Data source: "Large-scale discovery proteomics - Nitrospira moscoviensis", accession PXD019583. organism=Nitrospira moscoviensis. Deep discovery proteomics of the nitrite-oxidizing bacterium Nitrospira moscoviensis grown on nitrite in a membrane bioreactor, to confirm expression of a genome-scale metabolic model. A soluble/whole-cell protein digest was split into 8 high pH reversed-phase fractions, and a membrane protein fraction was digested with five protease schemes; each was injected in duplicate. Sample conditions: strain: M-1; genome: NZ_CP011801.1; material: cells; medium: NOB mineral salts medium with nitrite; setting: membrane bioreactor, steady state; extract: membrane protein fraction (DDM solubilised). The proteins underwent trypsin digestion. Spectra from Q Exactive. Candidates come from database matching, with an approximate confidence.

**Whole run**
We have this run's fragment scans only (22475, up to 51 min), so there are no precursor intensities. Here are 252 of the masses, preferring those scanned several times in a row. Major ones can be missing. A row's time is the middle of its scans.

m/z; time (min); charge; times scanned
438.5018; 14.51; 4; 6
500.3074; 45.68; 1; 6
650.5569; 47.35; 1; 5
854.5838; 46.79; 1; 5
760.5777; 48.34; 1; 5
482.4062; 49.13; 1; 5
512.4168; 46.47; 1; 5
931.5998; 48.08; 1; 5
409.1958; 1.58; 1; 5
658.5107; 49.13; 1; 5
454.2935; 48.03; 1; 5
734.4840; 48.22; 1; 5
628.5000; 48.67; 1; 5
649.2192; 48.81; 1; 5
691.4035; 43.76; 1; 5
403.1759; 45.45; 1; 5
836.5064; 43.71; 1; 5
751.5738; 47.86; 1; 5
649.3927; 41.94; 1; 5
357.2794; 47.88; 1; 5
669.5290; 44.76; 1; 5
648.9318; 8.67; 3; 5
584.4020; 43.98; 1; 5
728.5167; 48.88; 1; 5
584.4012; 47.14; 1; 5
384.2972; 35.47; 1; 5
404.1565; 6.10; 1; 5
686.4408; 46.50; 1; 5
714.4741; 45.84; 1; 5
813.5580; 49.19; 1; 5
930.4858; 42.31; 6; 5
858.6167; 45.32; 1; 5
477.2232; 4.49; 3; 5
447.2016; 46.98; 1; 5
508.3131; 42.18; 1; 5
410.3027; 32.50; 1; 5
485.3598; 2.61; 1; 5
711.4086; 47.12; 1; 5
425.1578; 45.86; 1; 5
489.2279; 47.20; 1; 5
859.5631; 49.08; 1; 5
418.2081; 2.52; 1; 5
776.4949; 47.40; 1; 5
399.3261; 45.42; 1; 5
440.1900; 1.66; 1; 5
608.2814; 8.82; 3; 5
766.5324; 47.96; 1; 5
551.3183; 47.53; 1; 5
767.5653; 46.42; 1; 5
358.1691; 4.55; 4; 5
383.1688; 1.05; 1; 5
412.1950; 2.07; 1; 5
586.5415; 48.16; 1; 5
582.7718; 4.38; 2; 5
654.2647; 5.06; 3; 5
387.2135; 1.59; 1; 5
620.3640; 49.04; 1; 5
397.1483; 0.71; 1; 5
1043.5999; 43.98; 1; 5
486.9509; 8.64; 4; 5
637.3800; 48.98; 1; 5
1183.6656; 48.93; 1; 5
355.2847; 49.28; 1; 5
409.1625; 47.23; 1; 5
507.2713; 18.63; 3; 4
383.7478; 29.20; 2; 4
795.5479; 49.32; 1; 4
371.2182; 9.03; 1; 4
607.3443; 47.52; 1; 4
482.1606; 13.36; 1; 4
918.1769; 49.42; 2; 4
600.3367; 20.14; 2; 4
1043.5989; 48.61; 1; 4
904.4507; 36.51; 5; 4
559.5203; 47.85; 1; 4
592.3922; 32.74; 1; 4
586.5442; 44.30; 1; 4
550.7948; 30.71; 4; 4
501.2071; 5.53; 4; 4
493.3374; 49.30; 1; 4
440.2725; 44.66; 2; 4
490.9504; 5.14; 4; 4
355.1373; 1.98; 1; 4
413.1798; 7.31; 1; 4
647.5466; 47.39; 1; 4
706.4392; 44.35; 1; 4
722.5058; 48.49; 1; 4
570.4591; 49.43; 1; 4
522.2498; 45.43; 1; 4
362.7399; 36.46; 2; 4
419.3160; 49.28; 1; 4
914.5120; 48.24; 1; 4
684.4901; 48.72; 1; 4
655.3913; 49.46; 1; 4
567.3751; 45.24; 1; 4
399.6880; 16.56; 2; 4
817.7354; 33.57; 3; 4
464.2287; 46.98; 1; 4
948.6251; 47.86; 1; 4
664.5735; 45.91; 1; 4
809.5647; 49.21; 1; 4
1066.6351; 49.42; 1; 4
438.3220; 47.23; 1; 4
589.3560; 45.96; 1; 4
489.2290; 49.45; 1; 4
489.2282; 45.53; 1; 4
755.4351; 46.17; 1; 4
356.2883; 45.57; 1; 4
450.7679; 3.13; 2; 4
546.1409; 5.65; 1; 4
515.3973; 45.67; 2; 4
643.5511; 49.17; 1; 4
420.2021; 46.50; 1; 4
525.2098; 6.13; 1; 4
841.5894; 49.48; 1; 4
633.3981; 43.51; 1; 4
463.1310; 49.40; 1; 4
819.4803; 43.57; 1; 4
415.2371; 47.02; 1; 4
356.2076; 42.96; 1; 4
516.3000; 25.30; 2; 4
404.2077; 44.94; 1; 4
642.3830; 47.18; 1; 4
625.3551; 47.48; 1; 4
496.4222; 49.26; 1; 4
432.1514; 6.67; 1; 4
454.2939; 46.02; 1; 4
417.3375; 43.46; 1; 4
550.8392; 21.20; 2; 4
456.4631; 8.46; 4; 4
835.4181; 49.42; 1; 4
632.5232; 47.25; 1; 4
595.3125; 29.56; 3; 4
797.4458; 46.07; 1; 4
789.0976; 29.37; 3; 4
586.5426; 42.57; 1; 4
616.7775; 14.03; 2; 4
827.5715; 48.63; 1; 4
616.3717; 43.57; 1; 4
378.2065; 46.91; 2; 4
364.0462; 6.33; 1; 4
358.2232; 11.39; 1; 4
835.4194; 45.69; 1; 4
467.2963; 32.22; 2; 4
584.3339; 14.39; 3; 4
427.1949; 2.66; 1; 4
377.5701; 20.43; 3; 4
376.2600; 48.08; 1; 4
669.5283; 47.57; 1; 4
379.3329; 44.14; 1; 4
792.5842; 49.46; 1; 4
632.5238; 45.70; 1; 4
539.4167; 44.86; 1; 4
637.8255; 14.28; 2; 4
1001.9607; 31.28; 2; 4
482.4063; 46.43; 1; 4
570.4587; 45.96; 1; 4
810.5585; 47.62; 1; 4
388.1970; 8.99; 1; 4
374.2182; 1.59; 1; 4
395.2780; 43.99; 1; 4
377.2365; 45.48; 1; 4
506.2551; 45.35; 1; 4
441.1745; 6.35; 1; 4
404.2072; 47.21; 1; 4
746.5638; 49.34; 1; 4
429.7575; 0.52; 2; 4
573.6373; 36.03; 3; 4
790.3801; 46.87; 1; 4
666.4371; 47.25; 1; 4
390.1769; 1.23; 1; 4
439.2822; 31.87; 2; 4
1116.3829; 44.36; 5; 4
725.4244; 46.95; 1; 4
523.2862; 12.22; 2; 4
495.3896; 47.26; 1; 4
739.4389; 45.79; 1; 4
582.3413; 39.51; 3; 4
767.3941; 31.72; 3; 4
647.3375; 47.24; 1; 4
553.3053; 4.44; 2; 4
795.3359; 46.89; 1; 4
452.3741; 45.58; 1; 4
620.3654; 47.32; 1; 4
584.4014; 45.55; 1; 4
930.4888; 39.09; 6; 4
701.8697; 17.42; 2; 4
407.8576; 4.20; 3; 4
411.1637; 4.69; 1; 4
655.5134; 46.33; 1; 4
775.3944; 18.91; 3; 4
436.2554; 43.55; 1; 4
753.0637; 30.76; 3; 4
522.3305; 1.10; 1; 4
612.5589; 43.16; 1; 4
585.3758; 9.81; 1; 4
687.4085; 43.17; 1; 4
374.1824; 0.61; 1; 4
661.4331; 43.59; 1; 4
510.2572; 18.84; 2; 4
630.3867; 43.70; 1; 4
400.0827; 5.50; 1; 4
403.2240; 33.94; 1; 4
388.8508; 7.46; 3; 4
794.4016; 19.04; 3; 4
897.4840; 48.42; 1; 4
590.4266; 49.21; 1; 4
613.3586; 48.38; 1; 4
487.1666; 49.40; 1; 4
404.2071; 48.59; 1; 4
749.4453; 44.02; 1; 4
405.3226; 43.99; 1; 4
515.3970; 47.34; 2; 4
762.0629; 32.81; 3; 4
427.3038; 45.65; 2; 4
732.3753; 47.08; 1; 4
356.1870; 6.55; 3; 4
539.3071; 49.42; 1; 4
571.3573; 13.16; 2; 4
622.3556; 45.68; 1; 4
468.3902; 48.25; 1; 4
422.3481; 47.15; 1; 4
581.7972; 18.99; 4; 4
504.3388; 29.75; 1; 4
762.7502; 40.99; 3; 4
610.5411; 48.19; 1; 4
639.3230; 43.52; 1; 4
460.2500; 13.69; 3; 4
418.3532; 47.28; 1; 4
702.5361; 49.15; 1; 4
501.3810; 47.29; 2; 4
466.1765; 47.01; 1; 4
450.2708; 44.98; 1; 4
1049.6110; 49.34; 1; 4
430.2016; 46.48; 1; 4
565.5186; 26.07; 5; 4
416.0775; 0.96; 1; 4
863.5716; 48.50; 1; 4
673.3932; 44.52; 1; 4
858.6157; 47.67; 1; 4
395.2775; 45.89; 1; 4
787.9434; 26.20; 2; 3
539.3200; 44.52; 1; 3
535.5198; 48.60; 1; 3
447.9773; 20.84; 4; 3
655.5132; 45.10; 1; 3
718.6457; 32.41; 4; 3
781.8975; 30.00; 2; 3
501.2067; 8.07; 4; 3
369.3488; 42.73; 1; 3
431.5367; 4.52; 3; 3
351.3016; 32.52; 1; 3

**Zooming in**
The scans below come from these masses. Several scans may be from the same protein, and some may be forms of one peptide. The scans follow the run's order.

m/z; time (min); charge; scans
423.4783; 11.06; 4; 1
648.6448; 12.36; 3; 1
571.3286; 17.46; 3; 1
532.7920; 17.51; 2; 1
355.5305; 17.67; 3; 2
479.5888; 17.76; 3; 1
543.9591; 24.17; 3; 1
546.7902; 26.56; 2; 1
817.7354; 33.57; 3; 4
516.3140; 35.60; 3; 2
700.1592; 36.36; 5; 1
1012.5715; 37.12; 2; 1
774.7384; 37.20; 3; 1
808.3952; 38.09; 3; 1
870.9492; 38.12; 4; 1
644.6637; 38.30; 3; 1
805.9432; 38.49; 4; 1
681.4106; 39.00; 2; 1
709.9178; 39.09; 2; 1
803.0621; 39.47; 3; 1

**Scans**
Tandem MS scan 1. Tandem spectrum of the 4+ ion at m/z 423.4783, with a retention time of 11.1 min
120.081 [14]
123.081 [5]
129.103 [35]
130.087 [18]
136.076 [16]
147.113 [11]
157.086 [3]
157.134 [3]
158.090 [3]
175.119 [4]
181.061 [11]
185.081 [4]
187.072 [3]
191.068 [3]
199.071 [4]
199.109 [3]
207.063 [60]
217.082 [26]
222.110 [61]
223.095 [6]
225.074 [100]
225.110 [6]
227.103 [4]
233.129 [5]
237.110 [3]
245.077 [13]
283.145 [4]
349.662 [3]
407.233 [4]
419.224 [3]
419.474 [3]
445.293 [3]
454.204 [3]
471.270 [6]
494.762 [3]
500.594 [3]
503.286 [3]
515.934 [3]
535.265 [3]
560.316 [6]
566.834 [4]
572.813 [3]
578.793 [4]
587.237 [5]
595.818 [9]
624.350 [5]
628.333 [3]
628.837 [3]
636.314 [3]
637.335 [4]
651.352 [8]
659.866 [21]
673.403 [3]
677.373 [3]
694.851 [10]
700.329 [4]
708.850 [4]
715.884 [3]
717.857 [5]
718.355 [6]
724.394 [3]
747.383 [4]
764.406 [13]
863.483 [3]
Leading candidate: KDEADRIVSNRPYK
Posterior probability: 99%
Source protein: Uncharacterized protein (NITMOv2_0954, A0A0K2G8V4)
Matched peaks: 129.10 [y1-H2O], 659.87 [y11(2+)], 130.09 [y1-NH3], 136.08 [imm. Y], 764.41 [y6], 147.11 [y1], 651.35 [y11-NH3(2+)], 624.35 [y10(2+)], 566.83 [y9(2+)], 227.10 [b2-NH3], 407.23 [y3], 747.38 [y6-NH3], 863.48 [y7], 419.22 [p-NH3(4+)], 724.39 [y12(2+)], 677.37 [y5], 419.47 [p-NH3(4+) isotope], 715.88 [y12-NH3(2+)], 349.66 [b6-NH3(2+)]

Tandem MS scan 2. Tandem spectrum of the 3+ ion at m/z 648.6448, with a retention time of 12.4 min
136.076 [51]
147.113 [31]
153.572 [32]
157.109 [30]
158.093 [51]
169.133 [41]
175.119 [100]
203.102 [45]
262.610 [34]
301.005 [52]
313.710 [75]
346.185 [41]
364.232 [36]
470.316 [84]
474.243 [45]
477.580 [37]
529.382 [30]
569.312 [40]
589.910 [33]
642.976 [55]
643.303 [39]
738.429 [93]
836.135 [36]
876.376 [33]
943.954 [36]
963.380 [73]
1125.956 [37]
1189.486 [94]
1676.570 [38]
Leading candidate: no peptide assigned

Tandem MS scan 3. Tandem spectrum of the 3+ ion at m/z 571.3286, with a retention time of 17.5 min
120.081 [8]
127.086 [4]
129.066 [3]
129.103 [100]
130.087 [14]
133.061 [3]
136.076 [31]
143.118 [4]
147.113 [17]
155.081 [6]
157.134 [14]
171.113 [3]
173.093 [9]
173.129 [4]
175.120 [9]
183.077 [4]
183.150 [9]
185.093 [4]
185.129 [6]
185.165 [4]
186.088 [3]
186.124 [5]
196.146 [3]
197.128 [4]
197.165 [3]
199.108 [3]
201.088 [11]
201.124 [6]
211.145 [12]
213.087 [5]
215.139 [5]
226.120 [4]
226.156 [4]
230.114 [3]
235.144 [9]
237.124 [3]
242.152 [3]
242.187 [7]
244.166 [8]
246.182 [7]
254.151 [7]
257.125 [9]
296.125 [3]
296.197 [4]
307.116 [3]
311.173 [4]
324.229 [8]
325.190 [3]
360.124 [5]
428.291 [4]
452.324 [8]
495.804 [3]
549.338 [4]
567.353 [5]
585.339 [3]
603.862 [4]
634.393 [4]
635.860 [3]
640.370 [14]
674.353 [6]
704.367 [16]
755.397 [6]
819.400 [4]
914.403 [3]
Leading candidate: EAIKPLLKDPDM[Oxidation]VVK
Posterior probability: 99%
Source protein: HEAT repeat domain-containing protein (NITMOv2_1179, A0A0K2G9J4)
Matched peaks: 129.10 [y1-H2O], 147.11 [y1], 704.37 [y6], 130.09 [y1-NH3], 640.37 [y6-CH4SO], 201.09 [b2], 173.09 [a2], 246.18 [y2], 755.40 [y7-CH4SO], 634.39 [b6-H2O], 173.13 [y3(2+)], 603.86 [y11-CH4SO(2+)], 428.29 [y4-CH4SO], 183.08 [b2-H2O], 819.40 [y7], 495.80 [b9-H2O(2+)], 635.86 [y11(2+)]

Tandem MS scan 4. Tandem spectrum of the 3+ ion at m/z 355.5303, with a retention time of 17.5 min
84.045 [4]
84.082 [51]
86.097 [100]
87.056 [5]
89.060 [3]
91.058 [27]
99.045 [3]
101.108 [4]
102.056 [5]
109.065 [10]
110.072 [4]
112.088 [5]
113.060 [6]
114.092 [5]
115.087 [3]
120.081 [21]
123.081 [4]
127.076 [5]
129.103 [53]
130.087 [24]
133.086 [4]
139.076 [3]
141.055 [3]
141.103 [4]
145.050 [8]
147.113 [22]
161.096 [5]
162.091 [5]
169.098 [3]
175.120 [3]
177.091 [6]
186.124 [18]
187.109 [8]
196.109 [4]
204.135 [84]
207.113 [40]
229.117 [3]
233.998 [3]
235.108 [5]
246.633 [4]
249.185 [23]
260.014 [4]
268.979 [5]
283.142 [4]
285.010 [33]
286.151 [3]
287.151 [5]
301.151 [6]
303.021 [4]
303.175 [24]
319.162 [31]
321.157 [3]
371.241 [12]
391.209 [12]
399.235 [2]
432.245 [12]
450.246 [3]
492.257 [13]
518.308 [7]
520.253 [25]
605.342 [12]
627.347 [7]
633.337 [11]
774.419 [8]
Leading candidate: SFREILDGK
Posterior probability: 99%
Source protein: ATP synthase subunit beta (atpD, A0A0K2G7Z8)
Matched peaks: 86.10 [imm. L/I], 204.14 [y2], 129.10 [y1-H2O], 84.08 [imm. K-NH3], 207.11 [a2], 319.16 [y3], 520.25 [b4], 130.09 [y1-NH3], 147.11 [y1], 120.08 [imm. F], 186.12 [y2-H2O], 492.26 [a4], 432.25 [y4], 605.34 [a5], 391.21 [b3], 633.34 [b5], 187.11 [y2-NH3], 301.15 [y3-H2O], 102.06 [imm. E], 112.09 [imm. R-NH3], 235.11 [b2], 101.11 [imm. K], 84.05 [imm. E-H2O], 196.11 [b3(2+)], 229.12 [LD internal], 286.15 [RE internal], 399.24 [REI internal]

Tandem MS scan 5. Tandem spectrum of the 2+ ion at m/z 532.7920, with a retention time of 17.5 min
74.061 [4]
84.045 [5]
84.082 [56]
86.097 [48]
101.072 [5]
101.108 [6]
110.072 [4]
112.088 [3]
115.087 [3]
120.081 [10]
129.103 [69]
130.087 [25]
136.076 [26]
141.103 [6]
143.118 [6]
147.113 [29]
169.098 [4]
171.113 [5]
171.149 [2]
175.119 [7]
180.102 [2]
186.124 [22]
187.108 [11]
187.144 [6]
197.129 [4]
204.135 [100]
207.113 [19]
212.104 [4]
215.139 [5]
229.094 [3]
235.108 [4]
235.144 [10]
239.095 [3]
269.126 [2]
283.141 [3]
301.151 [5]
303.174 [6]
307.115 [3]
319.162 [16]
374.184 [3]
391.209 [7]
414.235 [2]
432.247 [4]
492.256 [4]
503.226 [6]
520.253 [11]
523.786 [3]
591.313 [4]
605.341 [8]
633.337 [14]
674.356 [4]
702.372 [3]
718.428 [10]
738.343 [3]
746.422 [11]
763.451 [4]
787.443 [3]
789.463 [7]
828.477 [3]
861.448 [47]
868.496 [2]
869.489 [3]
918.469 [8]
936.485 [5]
The same neutral mass as scan 4, at another charge and at about the same time. Shared peaks include scan 4's b2, b3, b4, b5, y1, y2, y3 and y4.
Leading candidate: SFREILDGK
Posterior probability: 99%
Source protein: ATP synthase subunit beta (atpD, A0A0K2G7Z8)
Matched peaks: 204.14 [y2], 129.10 [y1-H2O], 84.08 [imm. K-NH3], 86.10 [imm. L/I], 861.45 [b7], 147.11 [y1], 130.09 [y1-NH3], 186.12 [y2-H2O], 207.11 [a2], 319.16 [y3], 633.34 [b5], 746.42 [b6], 187.11 [y2-NH3], 520.25 [b4], 120.08 [imm. F], 718.43 [a6], 918.47 [b8], 605.34 [a5], 391.21 [b3], 101.11 [imm. K], 503.23 [b4-NH3], 301.15 [y3-H2O], 84.05 [imm. E-H2O], 235.11 [b2], 492.26 [a4], 432.25 [y4], 523.79 [p-H2O(2+)], 374.18 [b3-NH3], 112.09 [imm. R-NH3], 414.24 [y4-H2O]

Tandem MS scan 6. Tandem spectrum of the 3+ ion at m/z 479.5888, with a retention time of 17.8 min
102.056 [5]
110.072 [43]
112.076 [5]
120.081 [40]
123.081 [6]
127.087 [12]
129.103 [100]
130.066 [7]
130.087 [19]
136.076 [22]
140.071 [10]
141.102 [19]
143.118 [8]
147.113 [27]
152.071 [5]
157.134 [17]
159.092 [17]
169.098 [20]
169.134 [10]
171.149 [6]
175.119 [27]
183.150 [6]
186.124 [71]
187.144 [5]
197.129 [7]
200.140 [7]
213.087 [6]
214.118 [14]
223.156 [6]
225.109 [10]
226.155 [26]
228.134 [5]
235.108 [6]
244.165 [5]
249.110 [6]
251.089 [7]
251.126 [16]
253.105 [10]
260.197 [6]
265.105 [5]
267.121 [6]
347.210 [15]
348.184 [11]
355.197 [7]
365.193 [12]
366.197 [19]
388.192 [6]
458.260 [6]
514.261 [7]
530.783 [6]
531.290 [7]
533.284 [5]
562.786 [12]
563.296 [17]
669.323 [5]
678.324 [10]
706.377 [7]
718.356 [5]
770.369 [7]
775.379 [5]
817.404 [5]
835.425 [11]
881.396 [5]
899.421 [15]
Leading candidate: NVVPKETFDM[Oxidation]IK
Posterior probability: 99%
Source protein: Uncharacterized protein (NITMOv2_0954, A0A0K2G8V4)
Matched peaks: 129.10 [y1-H2O], 186.12 [a2], 120.08 [imm. F], 147.11 [y1], 130.09 [y1-NH3], 899.42 [y7], 214.12 [b2], 562.79 [y9(2+)], 835.43 [y7-CH4SO], 531.29 [y9-CH4SO(2+) isotope], 355.20 [PKE internal], 770.37 [y6], 706.38 [y6-CH4SO], 514.26 [y8(2+)], 530.78 [y9-CH4SO(2+)], 260.20 [y2], 458.26 [y4-CH4SO], 881.40 [y7-H2O], 102.06 [imm. E], 669.32 [y5]

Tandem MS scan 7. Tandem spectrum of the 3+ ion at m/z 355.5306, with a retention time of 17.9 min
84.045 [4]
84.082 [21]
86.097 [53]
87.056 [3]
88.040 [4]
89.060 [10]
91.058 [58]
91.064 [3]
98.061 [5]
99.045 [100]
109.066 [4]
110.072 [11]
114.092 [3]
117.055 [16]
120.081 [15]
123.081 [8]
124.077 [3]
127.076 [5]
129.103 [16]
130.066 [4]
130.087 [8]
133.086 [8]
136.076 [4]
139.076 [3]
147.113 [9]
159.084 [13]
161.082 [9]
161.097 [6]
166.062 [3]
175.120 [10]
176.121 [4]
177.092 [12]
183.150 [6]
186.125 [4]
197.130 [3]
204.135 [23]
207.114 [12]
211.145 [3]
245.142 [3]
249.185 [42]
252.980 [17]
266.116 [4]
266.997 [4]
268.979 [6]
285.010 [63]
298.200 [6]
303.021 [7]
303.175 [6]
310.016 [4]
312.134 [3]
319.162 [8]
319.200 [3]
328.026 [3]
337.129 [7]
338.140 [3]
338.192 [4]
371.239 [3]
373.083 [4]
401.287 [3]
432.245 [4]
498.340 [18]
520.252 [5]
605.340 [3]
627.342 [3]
Same neutral mass as scan 5, in a different charge state and at about the same time. Recurring here: that scan's b4, y1, y2, y3 and y4.
Leading candidate: SFREILDGK
Posterior probability: 99%
Source protein: ATP synthase subunit beta (atpD, A0A0K2G7Z8)
Matched peaks: 86.10 [imm. L/I], 204.14 [y2], 84.08 [imm. K-NH3], 129.10 [y1-H2O], 120.08 [imm. F], 207.11 [a2], 147.11 [y1], 319.16 [y3], 130.09 [y1-NH3], 520.25 [b4], 84.05 [imm. E-H2O], 432.25 [y4], 186.13 [y2-H2O], 88.04 [imm. D]

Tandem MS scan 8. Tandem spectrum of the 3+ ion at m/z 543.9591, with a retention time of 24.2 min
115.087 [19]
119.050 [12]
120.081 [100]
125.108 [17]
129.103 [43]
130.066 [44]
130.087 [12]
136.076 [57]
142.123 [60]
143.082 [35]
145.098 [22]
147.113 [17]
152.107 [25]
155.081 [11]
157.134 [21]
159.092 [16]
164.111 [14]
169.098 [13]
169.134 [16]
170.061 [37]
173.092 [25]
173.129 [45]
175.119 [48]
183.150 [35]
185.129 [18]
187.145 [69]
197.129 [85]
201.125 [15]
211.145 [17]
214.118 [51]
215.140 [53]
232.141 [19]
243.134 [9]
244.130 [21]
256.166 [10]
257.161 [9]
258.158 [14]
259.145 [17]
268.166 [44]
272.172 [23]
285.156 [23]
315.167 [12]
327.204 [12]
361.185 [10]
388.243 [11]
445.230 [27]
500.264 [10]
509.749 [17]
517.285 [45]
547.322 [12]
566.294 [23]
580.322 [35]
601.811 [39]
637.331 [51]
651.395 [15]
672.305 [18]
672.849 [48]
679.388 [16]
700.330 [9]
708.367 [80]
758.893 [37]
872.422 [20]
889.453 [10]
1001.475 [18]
Leading candidate: LTAAAALESIGDERGR
Posterior probability: 99%
Source protein: HEAT repeat domain-containing protein (NITMOv2_1179, A0A0K2G9J4)
Matched peaks: 197.13 [b2-H2O], 708.37 [y14(2+)], 187.15 [a2], 215.14 [b2], 637.33 [y12(2+)], 214.12 [AAA internal], 175.12 [y1], 672.85 [y13(2+)], 173.13 [SI-CO internal], 517.29 [y4], 268.17 [b3-H2O], 601.81 [y11(2+)], 758.89 [y15(2+)], 143.08 [AA internal], 445.23 [y8(2+)], 173.09 [TA internal], 566.29 [y10(2+)], 285.16 [AAAA internal], 145.10 [TA-CO internal], 244.13 [TAA internal], 157.13 [AL-CO internal], 872.42 [y8-NH3], 115.09 [AA-CO internal], 232.14 [y2], 672.31 [y6-NH3], 185.13 [AL internal], 1001.48 [y9-NH3], 509.75 [y9(2+)], 259.15 [y4(2+)], 201.13 [SI internal], 315.17 [TAAA internal], 327.20 [AAAL internal], 155.08 [TA-H2O internal], 388.24 [y3], 500.26 [y4-NH3], 256.17 [AAL internal], 889.45 [y8], 243.13 [LE internal]

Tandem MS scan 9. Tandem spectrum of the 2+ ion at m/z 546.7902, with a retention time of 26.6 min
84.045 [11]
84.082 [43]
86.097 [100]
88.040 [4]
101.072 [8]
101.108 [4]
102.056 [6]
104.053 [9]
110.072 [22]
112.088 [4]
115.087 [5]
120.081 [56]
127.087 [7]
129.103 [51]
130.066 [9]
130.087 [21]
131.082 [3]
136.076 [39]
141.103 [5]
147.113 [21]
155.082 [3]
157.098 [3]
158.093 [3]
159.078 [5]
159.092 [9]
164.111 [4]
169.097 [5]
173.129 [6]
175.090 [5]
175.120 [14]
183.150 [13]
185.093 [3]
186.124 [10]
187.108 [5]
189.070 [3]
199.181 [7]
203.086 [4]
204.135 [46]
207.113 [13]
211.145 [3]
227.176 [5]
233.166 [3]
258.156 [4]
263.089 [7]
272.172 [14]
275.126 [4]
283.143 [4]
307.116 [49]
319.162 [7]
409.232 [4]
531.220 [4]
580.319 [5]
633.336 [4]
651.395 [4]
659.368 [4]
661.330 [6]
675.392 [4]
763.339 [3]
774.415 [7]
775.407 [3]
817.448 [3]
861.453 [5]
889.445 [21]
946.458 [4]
Against scan 7, this peptide measures about 28.00 Da heavier. The peaks in common include that scan's y1, y2 and y3.
Leading candidate: [Formyl]-SFREILDGK
Posterior probability: 70%
Close rivals: S[Formyl]FREILDGK [5%]
Same sequence; the site is what is uncertain.
Source protein: ATP synthase subunit beta (atpD, A0A0K2G7Z8), if the peptide is right
Matched peaks (best match): 86.10 [imm. L/I], 120.08 [imm. F], 129.10 [y1-H2O], 204.14 [y2], 84.08 [imm. K-NH3], 147.11 [y1], 130.09 [y1-NH3], 889.45 [b7], 84.05 [imm. E-H2O], 186.12 [y2-H2O], 774.42 [b6], 319.16 [y3], 102.06 [imm. E], 661.33 [b5], 861.45 [a7], 187.11 [y2-NH3], 101.11 [imm. K], 112.09 [imm. R-NH3], 946.46 [b8], 531.22 [b4-NH3], 88.04 [a1], 633.34 [a5]

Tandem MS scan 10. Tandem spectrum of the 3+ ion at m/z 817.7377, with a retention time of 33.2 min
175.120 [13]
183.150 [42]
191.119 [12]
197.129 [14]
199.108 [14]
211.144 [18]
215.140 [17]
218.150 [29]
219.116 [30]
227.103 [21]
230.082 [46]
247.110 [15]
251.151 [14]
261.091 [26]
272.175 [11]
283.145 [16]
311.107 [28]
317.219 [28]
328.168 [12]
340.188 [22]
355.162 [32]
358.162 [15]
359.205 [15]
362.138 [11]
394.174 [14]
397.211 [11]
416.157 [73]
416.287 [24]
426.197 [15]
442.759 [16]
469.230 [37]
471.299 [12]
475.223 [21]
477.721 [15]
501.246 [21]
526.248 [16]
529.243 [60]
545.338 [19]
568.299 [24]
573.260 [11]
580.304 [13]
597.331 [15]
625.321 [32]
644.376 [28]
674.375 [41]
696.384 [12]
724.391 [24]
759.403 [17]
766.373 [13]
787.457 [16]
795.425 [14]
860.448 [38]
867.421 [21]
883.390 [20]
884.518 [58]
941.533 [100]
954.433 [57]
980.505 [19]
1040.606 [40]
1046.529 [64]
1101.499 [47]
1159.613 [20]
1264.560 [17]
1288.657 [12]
Leading candidate: YDHLPEQAFYM[Oxidation]VGPIEEVVAK
Posterior probability: 99%
Source protein: ATP synthase subunit beta (atpD, A0A0K2G7Z8)
Matched peaks: 941.53 [y9], 416.16 [b3], 529.24 [b4], 884.52 [y8], 954.43 [b8], 1101.50 [b9], 183.15 [LP-CO internal], 674.38 [y6], 1040.61 [y10], 469.23 [PIEE internal], 355.16 [PEQ internal], 219.12 [M[Oxidation]V-CO internal], 218.15 [y2], 317.22 [y3], 311.11 [YM[Oxidation] internal], 261.09 [b2-H2O], 416.29 [y4], 568.30 [PIEEV internal], 340.19 [LPE internal], 501.25 [a4], 227.10 [PE internal], 883.39 [b7], 211.14 [LP internal], 1264.56 [b10], 442.76 [y8(2+)], 787.46 [y7], 426.20 [PEQA internal], 477.72 [b8(2+)], 358.16 [EEV internal], 247.11 [M[Oxidation]V internal], 199.11 [PE-CO internal], 251.15 [HL internal], 397.21 [GPIE internal]

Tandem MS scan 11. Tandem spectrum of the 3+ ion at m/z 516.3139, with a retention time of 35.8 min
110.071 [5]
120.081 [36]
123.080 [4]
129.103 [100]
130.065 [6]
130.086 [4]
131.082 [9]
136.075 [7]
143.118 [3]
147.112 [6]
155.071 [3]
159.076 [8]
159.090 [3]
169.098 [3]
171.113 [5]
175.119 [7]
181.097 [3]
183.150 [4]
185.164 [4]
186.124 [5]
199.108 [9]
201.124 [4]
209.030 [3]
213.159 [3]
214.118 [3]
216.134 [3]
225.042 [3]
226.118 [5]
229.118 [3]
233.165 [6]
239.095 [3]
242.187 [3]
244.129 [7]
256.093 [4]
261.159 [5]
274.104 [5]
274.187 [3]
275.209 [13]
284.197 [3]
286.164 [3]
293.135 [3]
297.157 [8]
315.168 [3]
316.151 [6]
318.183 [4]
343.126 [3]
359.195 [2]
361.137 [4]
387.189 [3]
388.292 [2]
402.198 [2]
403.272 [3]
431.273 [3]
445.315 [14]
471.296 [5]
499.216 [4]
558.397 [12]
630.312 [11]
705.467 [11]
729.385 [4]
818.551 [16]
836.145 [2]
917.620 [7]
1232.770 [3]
Leading candidate: [Carbamidomethyl]-VSASDLVLFLGLKK
Posterior probability: 75%
Source protein: Uncharacterized protein (NITMOv2_0954, A0A0K2G8V4), if the peptide is right
Matched peaks: 129.10 [a1], 120.08 [imm. F], 818.55 [y7], 445.32 [y4], 275.21 [y2], 558.40 [y5], 630.31 [b6], 705.47 [y6], 131.08 [SA-CO internal], 159.08 [SA internal], 297.16 [b3-H2O], 917.62 [y8], 244.13 [b2], 147.11 [y1], 233.17 [LF-CO internal], 316.15 [SDL internal], 171.11 [LG internal], 226.12 [b2-H2O], 274.10 [ASD internal], 261.16 [LF internal], 318.18 [FLG internal], 499.22 [b5-H2O], 361.14 [SASD internal], 256.09 [ASD-H2O internal], 729.39 [b7], 130.09 [y1-NH3], 201.12 [DL-CO internal], 185.16 [LV-CO internal], 216.13 [a2], 242.19 [LK internal], 284.20 [LGL internal], 387.19 [ASDL internal], 315.17 [b3], 213.16 [LV internal], 229.12 [DL internal], 1232.77 [y11], 143.12 [LG-CO internal], 388.29 [y3], 402.20 [b4]

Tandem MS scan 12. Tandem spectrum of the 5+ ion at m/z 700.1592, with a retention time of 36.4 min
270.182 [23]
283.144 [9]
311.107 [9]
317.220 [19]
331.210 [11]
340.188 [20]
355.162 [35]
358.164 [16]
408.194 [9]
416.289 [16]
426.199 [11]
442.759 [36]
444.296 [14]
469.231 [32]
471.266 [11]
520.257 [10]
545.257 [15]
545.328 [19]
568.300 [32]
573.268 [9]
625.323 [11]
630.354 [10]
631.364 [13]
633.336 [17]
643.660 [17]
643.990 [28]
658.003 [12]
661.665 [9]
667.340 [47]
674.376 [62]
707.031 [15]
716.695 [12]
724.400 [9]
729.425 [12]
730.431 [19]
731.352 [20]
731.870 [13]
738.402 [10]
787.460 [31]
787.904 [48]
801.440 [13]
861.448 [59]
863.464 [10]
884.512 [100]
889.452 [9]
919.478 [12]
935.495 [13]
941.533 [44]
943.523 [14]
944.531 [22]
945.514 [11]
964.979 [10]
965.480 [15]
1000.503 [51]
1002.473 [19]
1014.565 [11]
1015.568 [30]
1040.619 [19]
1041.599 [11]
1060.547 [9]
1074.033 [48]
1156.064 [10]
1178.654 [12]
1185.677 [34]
Compared with scan 10, the neutral mass is about 1045.57 Da heavier. Shared peaks include scan 10's y3, y4, y6, y7, y8, y8(2+) and y9. Moved by the same mass, divided by the ion's charge: scan 10's b8(2+) to 1000.50 (b17(2+) here).
Leading candidate: SFREILDGKYDHLPEQAFYM[Oxidation]VGPIEEVVAK
Posterior probability: 99%
Source protein: ATP synthase subunit beta (atpD, A0A0K2G7Z8)
Matched peaks: 884.51 [y8], 674.38 [y6], 861.45 [b7], 1000.50 [b17(2+)], 787.90 [b13(2+)], 1074.03 [b18(2+)], 667.34 [b17(3+)], 941.53 [y9], 442.76 [y8(2+)], 355.16 [PEQ internal], 469.23 [PIEE internal], 568.30 [PIEEV internal], 787.46 [y7], 643.99 [b16(3+) isotope], 270.18 [VVA internal], 731.35 [b12(2+)], 340.19 [LPE internal], 545.33 [y5], 317.22 [y3], 643.66 [b16(3+)], 633.34 [b5], 416.29 [y4], 358.16 [EEV internal], 965.48 [b16(2+) isotope], 471.27 [y9(2+)], 426.20 [PEQA internal], 964.98 [b16(2+)], 520.26 [b4], 311.11 [YM[Oxidation] internal], 573.27 [PEQAF internal]

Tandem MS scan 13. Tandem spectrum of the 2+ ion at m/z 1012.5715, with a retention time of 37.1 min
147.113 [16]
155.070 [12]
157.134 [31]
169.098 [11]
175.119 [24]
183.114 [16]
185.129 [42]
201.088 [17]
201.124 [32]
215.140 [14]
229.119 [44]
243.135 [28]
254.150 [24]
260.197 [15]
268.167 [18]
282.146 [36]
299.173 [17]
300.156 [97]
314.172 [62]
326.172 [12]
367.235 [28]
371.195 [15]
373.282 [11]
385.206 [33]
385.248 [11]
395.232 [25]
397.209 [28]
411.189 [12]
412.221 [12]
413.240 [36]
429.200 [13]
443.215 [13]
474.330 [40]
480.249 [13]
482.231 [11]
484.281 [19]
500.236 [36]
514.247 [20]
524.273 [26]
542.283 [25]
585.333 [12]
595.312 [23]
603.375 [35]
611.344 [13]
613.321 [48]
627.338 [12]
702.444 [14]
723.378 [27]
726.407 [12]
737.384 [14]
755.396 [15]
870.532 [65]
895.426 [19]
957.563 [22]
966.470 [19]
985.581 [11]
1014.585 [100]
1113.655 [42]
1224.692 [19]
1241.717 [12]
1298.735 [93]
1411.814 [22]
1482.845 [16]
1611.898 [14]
Leading candidate: EVAIEALGQVGSPAVETLLK
Posterior probability: 99%
Source protein: HEAT repeat domain-containing protein (NITMOv2_1179, A0A0K2G9J4)
Matched peaks: 1014.59 [y10], 300.16 [b3], 1298.74 [y13], 870.53 [y8], 314.17 [AIE internal], 613.32 [b6], 229.12 [b2], 185.13 [AI internal], 1113.66 [y11], 474.33 [y4], 413.24 [b4], 282.15 [b3-H2O], 603.38 [y5], 385.21 [AIEA internal], 201.12 [a2], 157.13 [AI-CO internal], 397.21 [PAVE internal], 243.14 [IE internal], 524.27 [b5-H2O], 542.28 [b5], 395.23 [b4-H2O], 595.31 [b6-H2O], 957.56 [y9], 1411.81 [y14], 1224.69 [y12-NH3], 268.17 [PAV internal], 299.17 [LGQ internal], 201.09 [EA internal], 1482.85 [y15], 147.11 [y1], 260.20 [y2], 371.20 [EALG internal], 702.44 [y6], 1611.90 [y16], 215.14 [TL internal], 611.34 [PAVETL internal], 1241.72 [y12], 726.41 [b7], 385.25 [a4], 373.28 [y3], 169.10 [PA internal]

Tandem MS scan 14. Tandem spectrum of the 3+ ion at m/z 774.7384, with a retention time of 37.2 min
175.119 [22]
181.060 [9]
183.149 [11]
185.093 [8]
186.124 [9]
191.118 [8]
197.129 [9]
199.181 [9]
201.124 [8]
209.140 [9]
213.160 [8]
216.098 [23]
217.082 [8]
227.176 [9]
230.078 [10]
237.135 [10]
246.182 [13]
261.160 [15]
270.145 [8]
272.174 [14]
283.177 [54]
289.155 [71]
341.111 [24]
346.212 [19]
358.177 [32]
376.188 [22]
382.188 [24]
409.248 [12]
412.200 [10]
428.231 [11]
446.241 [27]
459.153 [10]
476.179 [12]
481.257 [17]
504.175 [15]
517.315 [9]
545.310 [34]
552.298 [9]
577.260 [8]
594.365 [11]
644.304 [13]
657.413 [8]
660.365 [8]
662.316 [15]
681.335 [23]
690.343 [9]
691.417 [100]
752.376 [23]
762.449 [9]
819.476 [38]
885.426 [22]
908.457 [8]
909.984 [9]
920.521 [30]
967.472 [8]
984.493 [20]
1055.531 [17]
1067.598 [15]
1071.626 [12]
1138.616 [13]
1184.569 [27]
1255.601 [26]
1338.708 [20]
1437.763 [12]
Leading candidate: [Formyl]-FLSQPFHVAEAFTGAPGKYVK
Posterior probability: 80%
Source protein: ATP synthase subunit beta (atpD, A0A0K2G7Z8), if the peptide is right
Matched peaks: 691.42 [y6], 289.16 [b2], 283.18 [PGK internal], 819.48 [y8], 545.31 [PGKYV internal], 358.18 [b3-H2O], 920.52 [y9], 1184.57 [b10], 446.24 [PGKY internal], 1255.60 [b11], 382.19 [PFH internal], 681.34 [PFHVAE internal], 216.10 [SQ internal], 752.38 [b13(2+)], 376.19 [b3], 885.43 [b7], 984.49 [b8], 1338.71 [y13], 346.21 [y6(2+)], 481.26 [PFHV internal], 1055.53 [b9], 1067.60 [y10], 261.16 [a2], 246.18 [y2], 1138.62 [y11], 409.25 [y3], 1437.76 [y14], 594.37 [y5], 237.14 [HV internal], 762.45 [y7], 909.98 [y17(2+)], 186.12 [GK internal], 209.14 [HV-CO internal], 552.30 [PFHVA internal], 967.47 [b8-NH3], 201.12 [LS internal]

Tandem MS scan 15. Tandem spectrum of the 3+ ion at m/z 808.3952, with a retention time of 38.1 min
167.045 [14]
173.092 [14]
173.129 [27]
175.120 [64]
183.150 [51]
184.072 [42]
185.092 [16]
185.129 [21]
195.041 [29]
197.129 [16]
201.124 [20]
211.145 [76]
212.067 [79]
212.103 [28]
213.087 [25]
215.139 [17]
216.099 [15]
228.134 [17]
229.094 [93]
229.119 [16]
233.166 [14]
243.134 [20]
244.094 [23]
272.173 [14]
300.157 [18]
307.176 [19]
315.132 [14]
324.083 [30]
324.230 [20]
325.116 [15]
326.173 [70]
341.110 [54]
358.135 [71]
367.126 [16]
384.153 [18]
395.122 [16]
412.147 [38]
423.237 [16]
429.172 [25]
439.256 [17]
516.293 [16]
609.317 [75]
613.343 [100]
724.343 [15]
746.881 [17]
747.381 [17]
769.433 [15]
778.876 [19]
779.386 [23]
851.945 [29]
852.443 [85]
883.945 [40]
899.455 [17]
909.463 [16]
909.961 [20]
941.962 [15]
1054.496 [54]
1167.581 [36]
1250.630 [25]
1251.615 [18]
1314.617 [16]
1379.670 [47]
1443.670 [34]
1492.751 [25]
Leading candidate: NNEAIDPLIEM[Oxidation]LSDKDWFTR
Posterior probability: 99%
Source protein: HEAT repeat domain-containing protein (NITMOv2_1179, A0A0K2G9J4)
Matched peaks: 229.09 [b2], 852.44 [y6], 212.07 [b2-NH3], 211.15 [PL internal], 609.32 [y4], 358.14 [b3], 326.17 [IDP internal], 175.12 [y1], 341.11 [b3-NH3], 1054.50 [y8], 183.15 [PL-CO internal], 1379.67 [y11-CH4SO], 883.95 [y14(2+)], 412.15 [b4-NH3], 1167.58 [y9], 1443.67 [y11], 851.95 [y14-CH4SO(2+)], 173.13 [LS-CO internal], 429.17 [b4], 213.09 [DP internal], 1492.75 [y12-CH4SO], 244.09 [NE internal], 185.13 [AI internal], 201.12 [LS internal], 243.13 [IE internal], 324.23 [PLI internal], 778.88 [y12(2+)], 300.16 [AID internal], 439.26 [IDPL internal], 215.14 [IE-CO internal], 747.38 [y12-CH4SO(2+) isotope], 746.88 [y12-CH4SO(2+)], 229.12 [ID internal], 1314.62 [y10], 423.24 [y3], 185.09 [DP-CO internal], 724.34 [y5], 216.10 [NE-CO internal], 315.13 [NEA internal]

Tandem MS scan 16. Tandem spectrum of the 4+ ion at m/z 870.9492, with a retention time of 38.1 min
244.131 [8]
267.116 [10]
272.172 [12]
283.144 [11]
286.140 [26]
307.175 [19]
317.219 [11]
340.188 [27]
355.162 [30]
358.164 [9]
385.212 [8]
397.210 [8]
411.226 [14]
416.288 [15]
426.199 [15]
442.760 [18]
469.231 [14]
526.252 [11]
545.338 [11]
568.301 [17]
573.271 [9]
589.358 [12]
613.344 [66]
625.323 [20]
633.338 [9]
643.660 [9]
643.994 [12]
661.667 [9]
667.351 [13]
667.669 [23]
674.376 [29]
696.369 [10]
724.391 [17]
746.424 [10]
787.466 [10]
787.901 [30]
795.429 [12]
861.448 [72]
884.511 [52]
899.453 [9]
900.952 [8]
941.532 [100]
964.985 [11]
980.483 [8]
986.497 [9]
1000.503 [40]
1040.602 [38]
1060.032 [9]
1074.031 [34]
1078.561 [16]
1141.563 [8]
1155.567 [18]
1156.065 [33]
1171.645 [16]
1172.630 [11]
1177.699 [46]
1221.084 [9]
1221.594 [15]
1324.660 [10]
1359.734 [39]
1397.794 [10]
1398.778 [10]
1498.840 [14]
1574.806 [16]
Relative to scan 12, the neutral mass is about 15.99 Da lighter. The peaks in common include that scan's y3, y4, y5, y6, y7, y8, y8(2+) and y9.
Leading candidate: SFREILDGKYDHLPEQAFYMVGPIEEVVAK
Posterior probability: 99%
Source protein: ATP synthase subunit beta (atpD, A0A0K2G7Z8)
Matched peaks: 941.53 [y9], 861.45 [b7], 884.51 [y8], 1000.50 [b17(2+)], 1040.60 [y10], 1074.03 [b18(2+)], 1156.07 [b19(2+) isotope], 355.16 [PEQ internal], 787.90 [b13(2+)], 674.38 [y6], 340.19 [LPE internal], 286.14 [LDG internal], 442.76 [y8(2+)], 1155.57 [b19(2+)], 568.30 [PIEEV internal], 1171.65 [y11], 1574.81 [b13], 1221.59 [b20(2+) isotope], 426.20 [PEQA internal], 416.29 [y4], 469.23 [PIEE internal], 643.99 [b16(3+) isotope], 964.99 [b16(2+)], 317.22 [y3], 545.34 [y5], 746.42 [b6], 787.47 [y7], 1324.66 [b11], 358.16 [EEV internal], 633.34 [b5], 643.66 [b16(3+)], 573.27 [PEQAF internal], 1221.08 [b20(2+)], 397.21 [GPIE internal], 900.95 [b15(2+)]

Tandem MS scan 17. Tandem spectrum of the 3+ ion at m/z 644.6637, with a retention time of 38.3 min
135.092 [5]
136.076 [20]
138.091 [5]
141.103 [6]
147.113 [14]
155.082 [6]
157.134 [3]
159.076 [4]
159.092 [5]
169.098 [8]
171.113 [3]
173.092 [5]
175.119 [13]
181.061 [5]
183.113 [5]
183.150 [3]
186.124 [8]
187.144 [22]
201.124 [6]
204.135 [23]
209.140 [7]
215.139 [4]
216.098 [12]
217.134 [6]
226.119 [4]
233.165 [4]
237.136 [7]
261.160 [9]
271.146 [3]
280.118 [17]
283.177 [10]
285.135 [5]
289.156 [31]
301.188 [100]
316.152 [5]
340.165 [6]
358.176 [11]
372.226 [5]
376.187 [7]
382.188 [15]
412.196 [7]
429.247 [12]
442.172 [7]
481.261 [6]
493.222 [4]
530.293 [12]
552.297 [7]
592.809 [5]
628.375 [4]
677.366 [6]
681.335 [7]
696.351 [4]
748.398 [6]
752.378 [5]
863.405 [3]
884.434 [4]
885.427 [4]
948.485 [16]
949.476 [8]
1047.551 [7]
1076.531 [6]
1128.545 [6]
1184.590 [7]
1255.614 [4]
Leading candidate: [Formyl]-FLSQPFHVAEAFTGAPGK
Posterior probability: 90%
Source protein: ATP synthase subunit beta (atpD, A0A0K2G7Z8)
Matched peaks: 301.19 [y3], 289.16 [b2], 204.14 [y2], 948.49 [y10], 382.19 [PFH internal], 147.11 [y1], 216.10 [SQ internal], 530.29 [y6], 429.25 [y5], 358.18 [b3-H2O], 283.18 [y3-H2O], 261.16 [a2], 169.10 [AP internal], 186.12 [y2-H2O], 1047.55 [y11], 237.14 [HV internal], 209.14 [HV-CO internal], 1184.59 [b10], 552.30 [PFHVA internal], 681.34 [PFHVAE internal], 376.19 [b3], 481.26 [PFHV internal], 748.40 [y8], 155.08 [PG internal], 201.12 [LS internal], 141.10 [AP-CO internal], 677.37 [y7], 592.81 [y12(2+)], 372.23 [y4], 285.14 [FH internal], 183.11 [LS-H2O internal], 752.38 [b13(2+)], 226.12 [QP internal], 885.43 [b7], 884.43 [b17-H2O(2+)], 159.08 [TG internal], 1255.61 [b11], 271.15 [b2-H2O], 171.11 [VA internal]

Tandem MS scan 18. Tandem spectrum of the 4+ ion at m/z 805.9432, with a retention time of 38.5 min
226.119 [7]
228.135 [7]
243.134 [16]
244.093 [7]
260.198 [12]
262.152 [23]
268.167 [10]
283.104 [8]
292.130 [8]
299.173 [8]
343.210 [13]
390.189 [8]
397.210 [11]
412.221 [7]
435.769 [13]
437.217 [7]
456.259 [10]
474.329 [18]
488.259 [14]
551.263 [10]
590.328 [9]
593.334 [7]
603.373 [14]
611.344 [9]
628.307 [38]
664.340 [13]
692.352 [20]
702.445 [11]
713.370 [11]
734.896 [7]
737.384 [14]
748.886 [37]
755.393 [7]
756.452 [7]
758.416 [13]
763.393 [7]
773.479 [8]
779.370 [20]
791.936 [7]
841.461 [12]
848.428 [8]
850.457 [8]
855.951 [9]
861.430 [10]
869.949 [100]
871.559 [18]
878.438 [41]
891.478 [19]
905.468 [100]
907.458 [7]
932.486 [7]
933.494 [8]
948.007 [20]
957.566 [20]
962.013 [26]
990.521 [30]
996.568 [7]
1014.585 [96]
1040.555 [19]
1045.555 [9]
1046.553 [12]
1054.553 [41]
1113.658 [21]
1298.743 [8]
Compared with scan 13, the neutral mass is about 1196.62 Da heavier. The peaks in common include scan 13's y2, y4, y5, y6, y9, y10, y11 and y13.
Leading candidate: ALRDGDWQVREVAIEALGQVGSPAVETLLK
Posterior probability: 99%
Source protein: HEAT repeat domain-containing protein (NITMOv2_1179, A0A0K2G9J4)
Matched peaks: 905.47 [b16(2+)], 869.95 [b15(2+)], 1014.59 [y10], 1054.55 [b19(2+)], 628.31 [b6], 748.89 [b13(2+)], 990.52 [b18(2+)], 962.01 [b17(2+)], 1113.66 [y11], 957.57 [y9], 474.33 [y4], 243.13 [IE internal], 603.37 [y5], 435.77 [y8(2+)], 343.21 [y6-NH3(2+)], 260.20 [y2], 397.21 [PAVE internal], 713.37 [b12(2+)], 702.45 [y6], 861.43 [b15-NH3(2+)], 456.26 [b4], 268.17 [PAV internal], 611.34 [PAVETL internal], 1045.56 [b19-H2O(2+)], 299.17 [LGQ internal], 773.48 [y7], 1298.74 [y13], 756.45 [y7-NH3], 755.39 [b21(3+)], 996.57 [y10-H2O], 228.14 [QV internal]

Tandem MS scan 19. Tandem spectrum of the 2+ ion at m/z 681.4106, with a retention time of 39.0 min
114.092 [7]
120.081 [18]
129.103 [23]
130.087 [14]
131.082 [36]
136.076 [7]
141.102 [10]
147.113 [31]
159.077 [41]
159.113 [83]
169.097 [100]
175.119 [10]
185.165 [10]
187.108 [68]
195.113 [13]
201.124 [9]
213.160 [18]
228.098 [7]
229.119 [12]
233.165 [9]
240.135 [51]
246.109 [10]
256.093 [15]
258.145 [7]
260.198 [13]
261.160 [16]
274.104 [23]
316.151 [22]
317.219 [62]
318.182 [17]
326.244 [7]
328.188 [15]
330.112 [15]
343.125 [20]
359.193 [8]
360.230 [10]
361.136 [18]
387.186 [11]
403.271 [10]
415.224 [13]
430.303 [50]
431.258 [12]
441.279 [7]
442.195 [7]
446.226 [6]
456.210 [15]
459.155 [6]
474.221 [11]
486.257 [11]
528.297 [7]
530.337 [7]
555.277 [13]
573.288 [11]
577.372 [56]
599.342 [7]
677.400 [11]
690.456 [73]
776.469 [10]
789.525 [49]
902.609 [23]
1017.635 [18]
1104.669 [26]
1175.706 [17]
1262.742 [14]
Leading candidate: VSASDLVLFLGLK
Posterior probability: 99%
Source protein: Uncharacterized protein (NITMOv2_0954, A0A0K2G8V4)
Matched peaks: 169.10 [b2-H2O], 159.11 [a2], 690.46 [y6], 187.11 [b2], 317.22 [y3], 577.37 [y5], 240.14 [b3-H2O], 430.30 [y4], 789.53 [y7], 159.08 [SA internal], 131.08 [SA-CO internal], 147.11 [y1], 1104.67 [y10], 129.10 [y1-H2O], 274.10 [ASD internal], 902.61 [y8], 316.15 [SDL internal], 1017.64 [y9], 120.08 [imm. F], 213.16 [LV internal], 361.14 [SASD internal], 1175.71 [y11], 318.18 [FLG internal], 261.16 [LF internal], 256.09 [ASD-H2O internal], 328.19 [DLV internal], 130.09 [y1-NH3], 1262.74 [y12], 260.20 [y2], 555.28 [b6-H2O], 229.12 [DL internal], 387.19 [ASDL internal], 573.29 [b6], 246.11 [SAS internal], 360.23 [VLF internal], 185.17 [LV-CO internal], 201.12 [DL-CO internal], 233.17 [LF-CO internal], 326.24 [LVL internal], 442.20 [b5-H2O], 258.15 [b3], 228.10 [SAS-H2O internal]

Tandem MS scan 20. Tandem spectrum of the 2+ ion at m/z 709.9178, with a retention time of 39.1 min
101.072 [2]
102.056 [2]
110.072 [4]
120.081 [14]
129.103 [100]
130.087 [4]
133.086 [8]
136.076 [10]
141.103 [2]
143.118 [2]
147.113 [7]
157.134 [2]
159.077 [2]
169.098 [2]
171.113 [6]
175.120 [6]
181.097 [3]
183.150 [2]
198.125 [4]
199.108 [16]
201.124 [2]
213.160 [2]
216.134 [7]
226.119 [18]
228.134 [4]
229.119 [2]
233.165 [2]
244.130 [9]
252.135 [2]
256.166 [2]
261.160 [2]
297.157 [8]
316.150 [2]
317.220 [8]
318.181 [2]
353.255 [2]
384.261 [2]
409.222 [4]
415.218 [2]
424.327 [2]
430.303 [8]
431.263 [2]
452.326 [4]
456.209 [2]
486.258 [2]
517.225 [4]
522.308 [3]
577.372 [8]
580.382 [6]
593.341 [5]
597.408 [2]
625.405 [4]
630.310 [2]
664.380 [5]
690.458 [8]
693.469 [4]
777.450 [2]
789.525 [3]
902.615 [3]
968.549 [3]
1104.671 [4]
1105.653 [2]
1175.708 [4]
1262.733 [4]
Relative to scan 19, this peptide measures about 57.01 Da heavier. The peaks in common include scan 19's y4, y5, y6, y7, y8, y10, y11 and y12. Shifted by that mass: scan 19's b2 to 244.13, b6 to 630.31.
Leading candidate: [Carbamidomethyl]-VSASDLVLFLGLK
Posterior probability: 90%
Source protein: Uncharacterized protein (NITMOv2_0954, A0A0K2G8V4)
Matched peaks: 129.10 [a1], 226.12 [b2-H2O], 120.08 [imm. F], 244.13 [b2], 577.37 [y5], 297.16 [b3-H2O], 430.30 [y4], 690.46 [y6], 317.22 [y3], 216.13 [a2], 147.11 [y1], 171.11 [LG internal], 517.23 [b5], 1175.71 [y11], 1262.73 [y12], 130.09 [y1-NH3], 1104.67 [y10], 789.53 [y7], 902.62 [y8], 213.16 [LV internal], 316.15 [SDL internal], 261.16 [LF internal], 233.17 [LF-CO internal], 229.12 [DL internal], 143.12 [LG-CO internal], 201.12 [DL-CO internal], 318.18 [FLG internal], 431.26 [LFLG internal], 159.08 [SA internal], 630.31 [b6], 415.22 [SDLV internal]

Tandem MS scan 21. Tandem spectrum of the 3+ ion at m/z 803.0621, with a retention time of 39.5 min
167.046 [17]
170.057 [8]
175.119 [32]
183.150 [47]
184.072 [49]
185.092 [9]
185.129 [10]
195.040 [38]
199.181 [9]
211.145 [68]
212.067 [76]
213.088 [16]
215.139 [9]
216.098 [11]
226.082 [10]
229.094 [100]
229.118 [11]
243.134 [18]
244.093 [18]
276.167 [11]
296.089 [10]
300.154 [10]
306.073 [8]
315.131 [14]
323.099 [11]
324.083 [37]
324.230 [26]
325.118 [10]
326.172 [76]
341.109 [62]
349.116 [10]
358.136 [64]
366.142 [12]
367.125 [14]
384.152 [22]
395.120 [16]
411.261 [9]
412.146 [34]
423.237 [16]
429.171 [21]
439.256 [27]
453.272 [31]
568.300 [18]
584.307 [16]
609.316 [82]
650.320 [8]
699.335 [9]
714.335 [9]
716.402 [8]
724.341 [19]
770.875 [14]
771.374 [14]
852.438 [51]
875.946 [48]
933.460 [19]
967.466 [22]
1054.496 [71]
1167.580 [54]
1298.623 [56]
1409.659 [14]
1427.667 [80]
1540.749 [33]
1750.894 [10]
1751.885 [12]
Against scan 15, this peptide measures about 16.00 Da lighter. Shared peaks include scan 15's b4, y1, y3, y4, y5, y6, y8 and y9. Moved by the same mass, divided by the ion's charge: scan 15's y10 to 1298.62, y11 to 1427.67, y12(2+) to 770.88, y14(2+) to 875.95.
Leading candidate: NNEAIDPLIEMLSDKDWFTR
Posterior probability: 99%
Source protein: HEAT repeat domain-containing protein (NITMOv2_1179, A0A0K2G9J4)
Matched peaks: 229.09 [b2], 609.32 [y4], 1427.67 [y11], 212.07 [b2-NH3], 326.17 [IDP internal], 1054.50 [y8], 211.15 [PL internal], 358.14 [b3], 341.11 [b3-NH3], 1298.62 [y10], 1167.58 [y9], 852.44 [y6], 875.95 [y14(2+)], 183.15 [PL-CO internal], 412.15 [b4-NH3], 1540.75 [y12], 175.12 [y1], 453.27 [PLIE internal], 439.26 [IDPL internal], 324.23 [PLI internal], 967.47 [y7], 429.17 [b4], 933.46 [y15(2+)], 724.34 [y5], 243.13 [IE internal], 244.09 [NE internal], 213.09 [DP internal], 423.24 [y3], 771.37 [y12(2+) isotope], 315.13 [NEA internal], 1409.66 [y11-H2O], 770.88 [y12(2+)], 1751.89 [y14 isotope], 276.17 [y2], 229.12 [ID internal], 216.10 [NE-CO internal], 185.13 [AI internal], 300.15 [AID internal], 226.08 [NE-H2O internal], 1750.89 [y14], 185.09 [DP-CO internal], 714.34 [y11(2+)], 215.14 [IE-CO internal]

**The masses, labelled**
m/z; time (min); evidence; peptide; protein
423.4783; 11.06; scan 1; KDEADRIVSNRPYK; Uncharacterized protein (A0A0K2G8V4)
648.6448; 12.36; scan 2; unknown; -
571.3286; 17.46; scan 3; EAIKPLLKDPDM[Oxidation]VVK; HEAT repeat domain-containing protein (A0A0K2G9J4)
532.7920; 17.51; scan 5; SFREILDGK; atpD
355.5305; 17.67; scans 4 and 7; SFREILDGK; atpD
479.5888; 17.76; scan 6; NVVPKETFDM[Oxidation]IK; Uncharacterized protein (A0A0K2G8V4)
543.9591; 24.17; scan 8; LTAAAALESIGDERGR; HEAT repeat domain-containing protein (A0A0K2G9J4)
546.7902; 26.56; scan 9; [Formyl]-SFREILDGK (uncertain); atpD, if the peptide is right
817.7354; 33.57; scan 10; YDHLPEQAFYM[Oxidation]VGPIEEVVAK; atpD
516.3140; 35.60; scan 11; [Carbamidomethyl]-VSASDLVLFLGLKK (uncertain); Uncharacterized protein (A0A0K2G8V4), if the peptide is right
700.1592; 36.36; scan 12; SFREILDGKYDHLPEQAFYM[Oxidation]VGPIEEVVAK; atpD
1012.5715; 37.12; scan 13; EVAIEALGQVGSPAVETLLK; HEAT repeat domain-containing protein (A0A0K2G9J4)
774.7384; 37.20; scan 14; [Formyl]-FLSQPFHVAEAFTGAPGKYVK (uncertain); atpD, if the peptide is right
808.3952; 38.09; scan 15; NNEAIDPLIEM[Oxidation]LSDKDWFTR; HEAT repeat domain-containing protein (A0A0K2G9J4)
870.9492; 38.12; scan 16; SFREILDGKYDHLPEQAFYMVGPIEEVVAK; atpD
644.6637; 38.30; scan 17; [Formyl]-FLSQPFHVAEAFTGAPGK; atpD
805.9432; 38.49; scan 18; ALRDGDWQVREVAIEALGQVGSPAVETLLK; HEAT repeat domain-containing protein (A0A0K2G9J4)
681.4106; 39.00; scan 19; VSASDLVLFLGLK; Uncharacterized protein (A0A0K2G8V4)
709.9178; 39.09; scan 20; [Carbamidomethyl]-VSASDLVLFLGLK; Uncharacterized protein (A0A0K2G8V4)
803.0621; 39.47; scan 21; NNEAIDPLIEMLSDKDWFTR; HEAT repeat domain-containing protein (A0A0K2G9J4)

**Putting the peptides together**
- Scans 1, 6, 19 and 20: 3 peptides of Uncharacterized protein (NITMOv2_0954, A0A0K2G8V4). These scans cover residues 176-202 and 211-222 of its 229 residues. Scan 11 may belong here too.
- Scans 3, 8, 13, 15, 18 and 21: 5 peptides of HEAT repeat domain-containing protein (NITMOv2_1179, A0A0K2G9J4). These scans cover residues 94-123 and 202-252 of its 274 residues.
- Scans 4, 5, 7, 10, 12, 16 and 17: 4 peptides of ATP synthase subunit beta (atpD, A0A0K2G7Z8). These scans cover residues 416-433 and 443-472 of its 480 residues. Scans 9 and 14 may belong here too.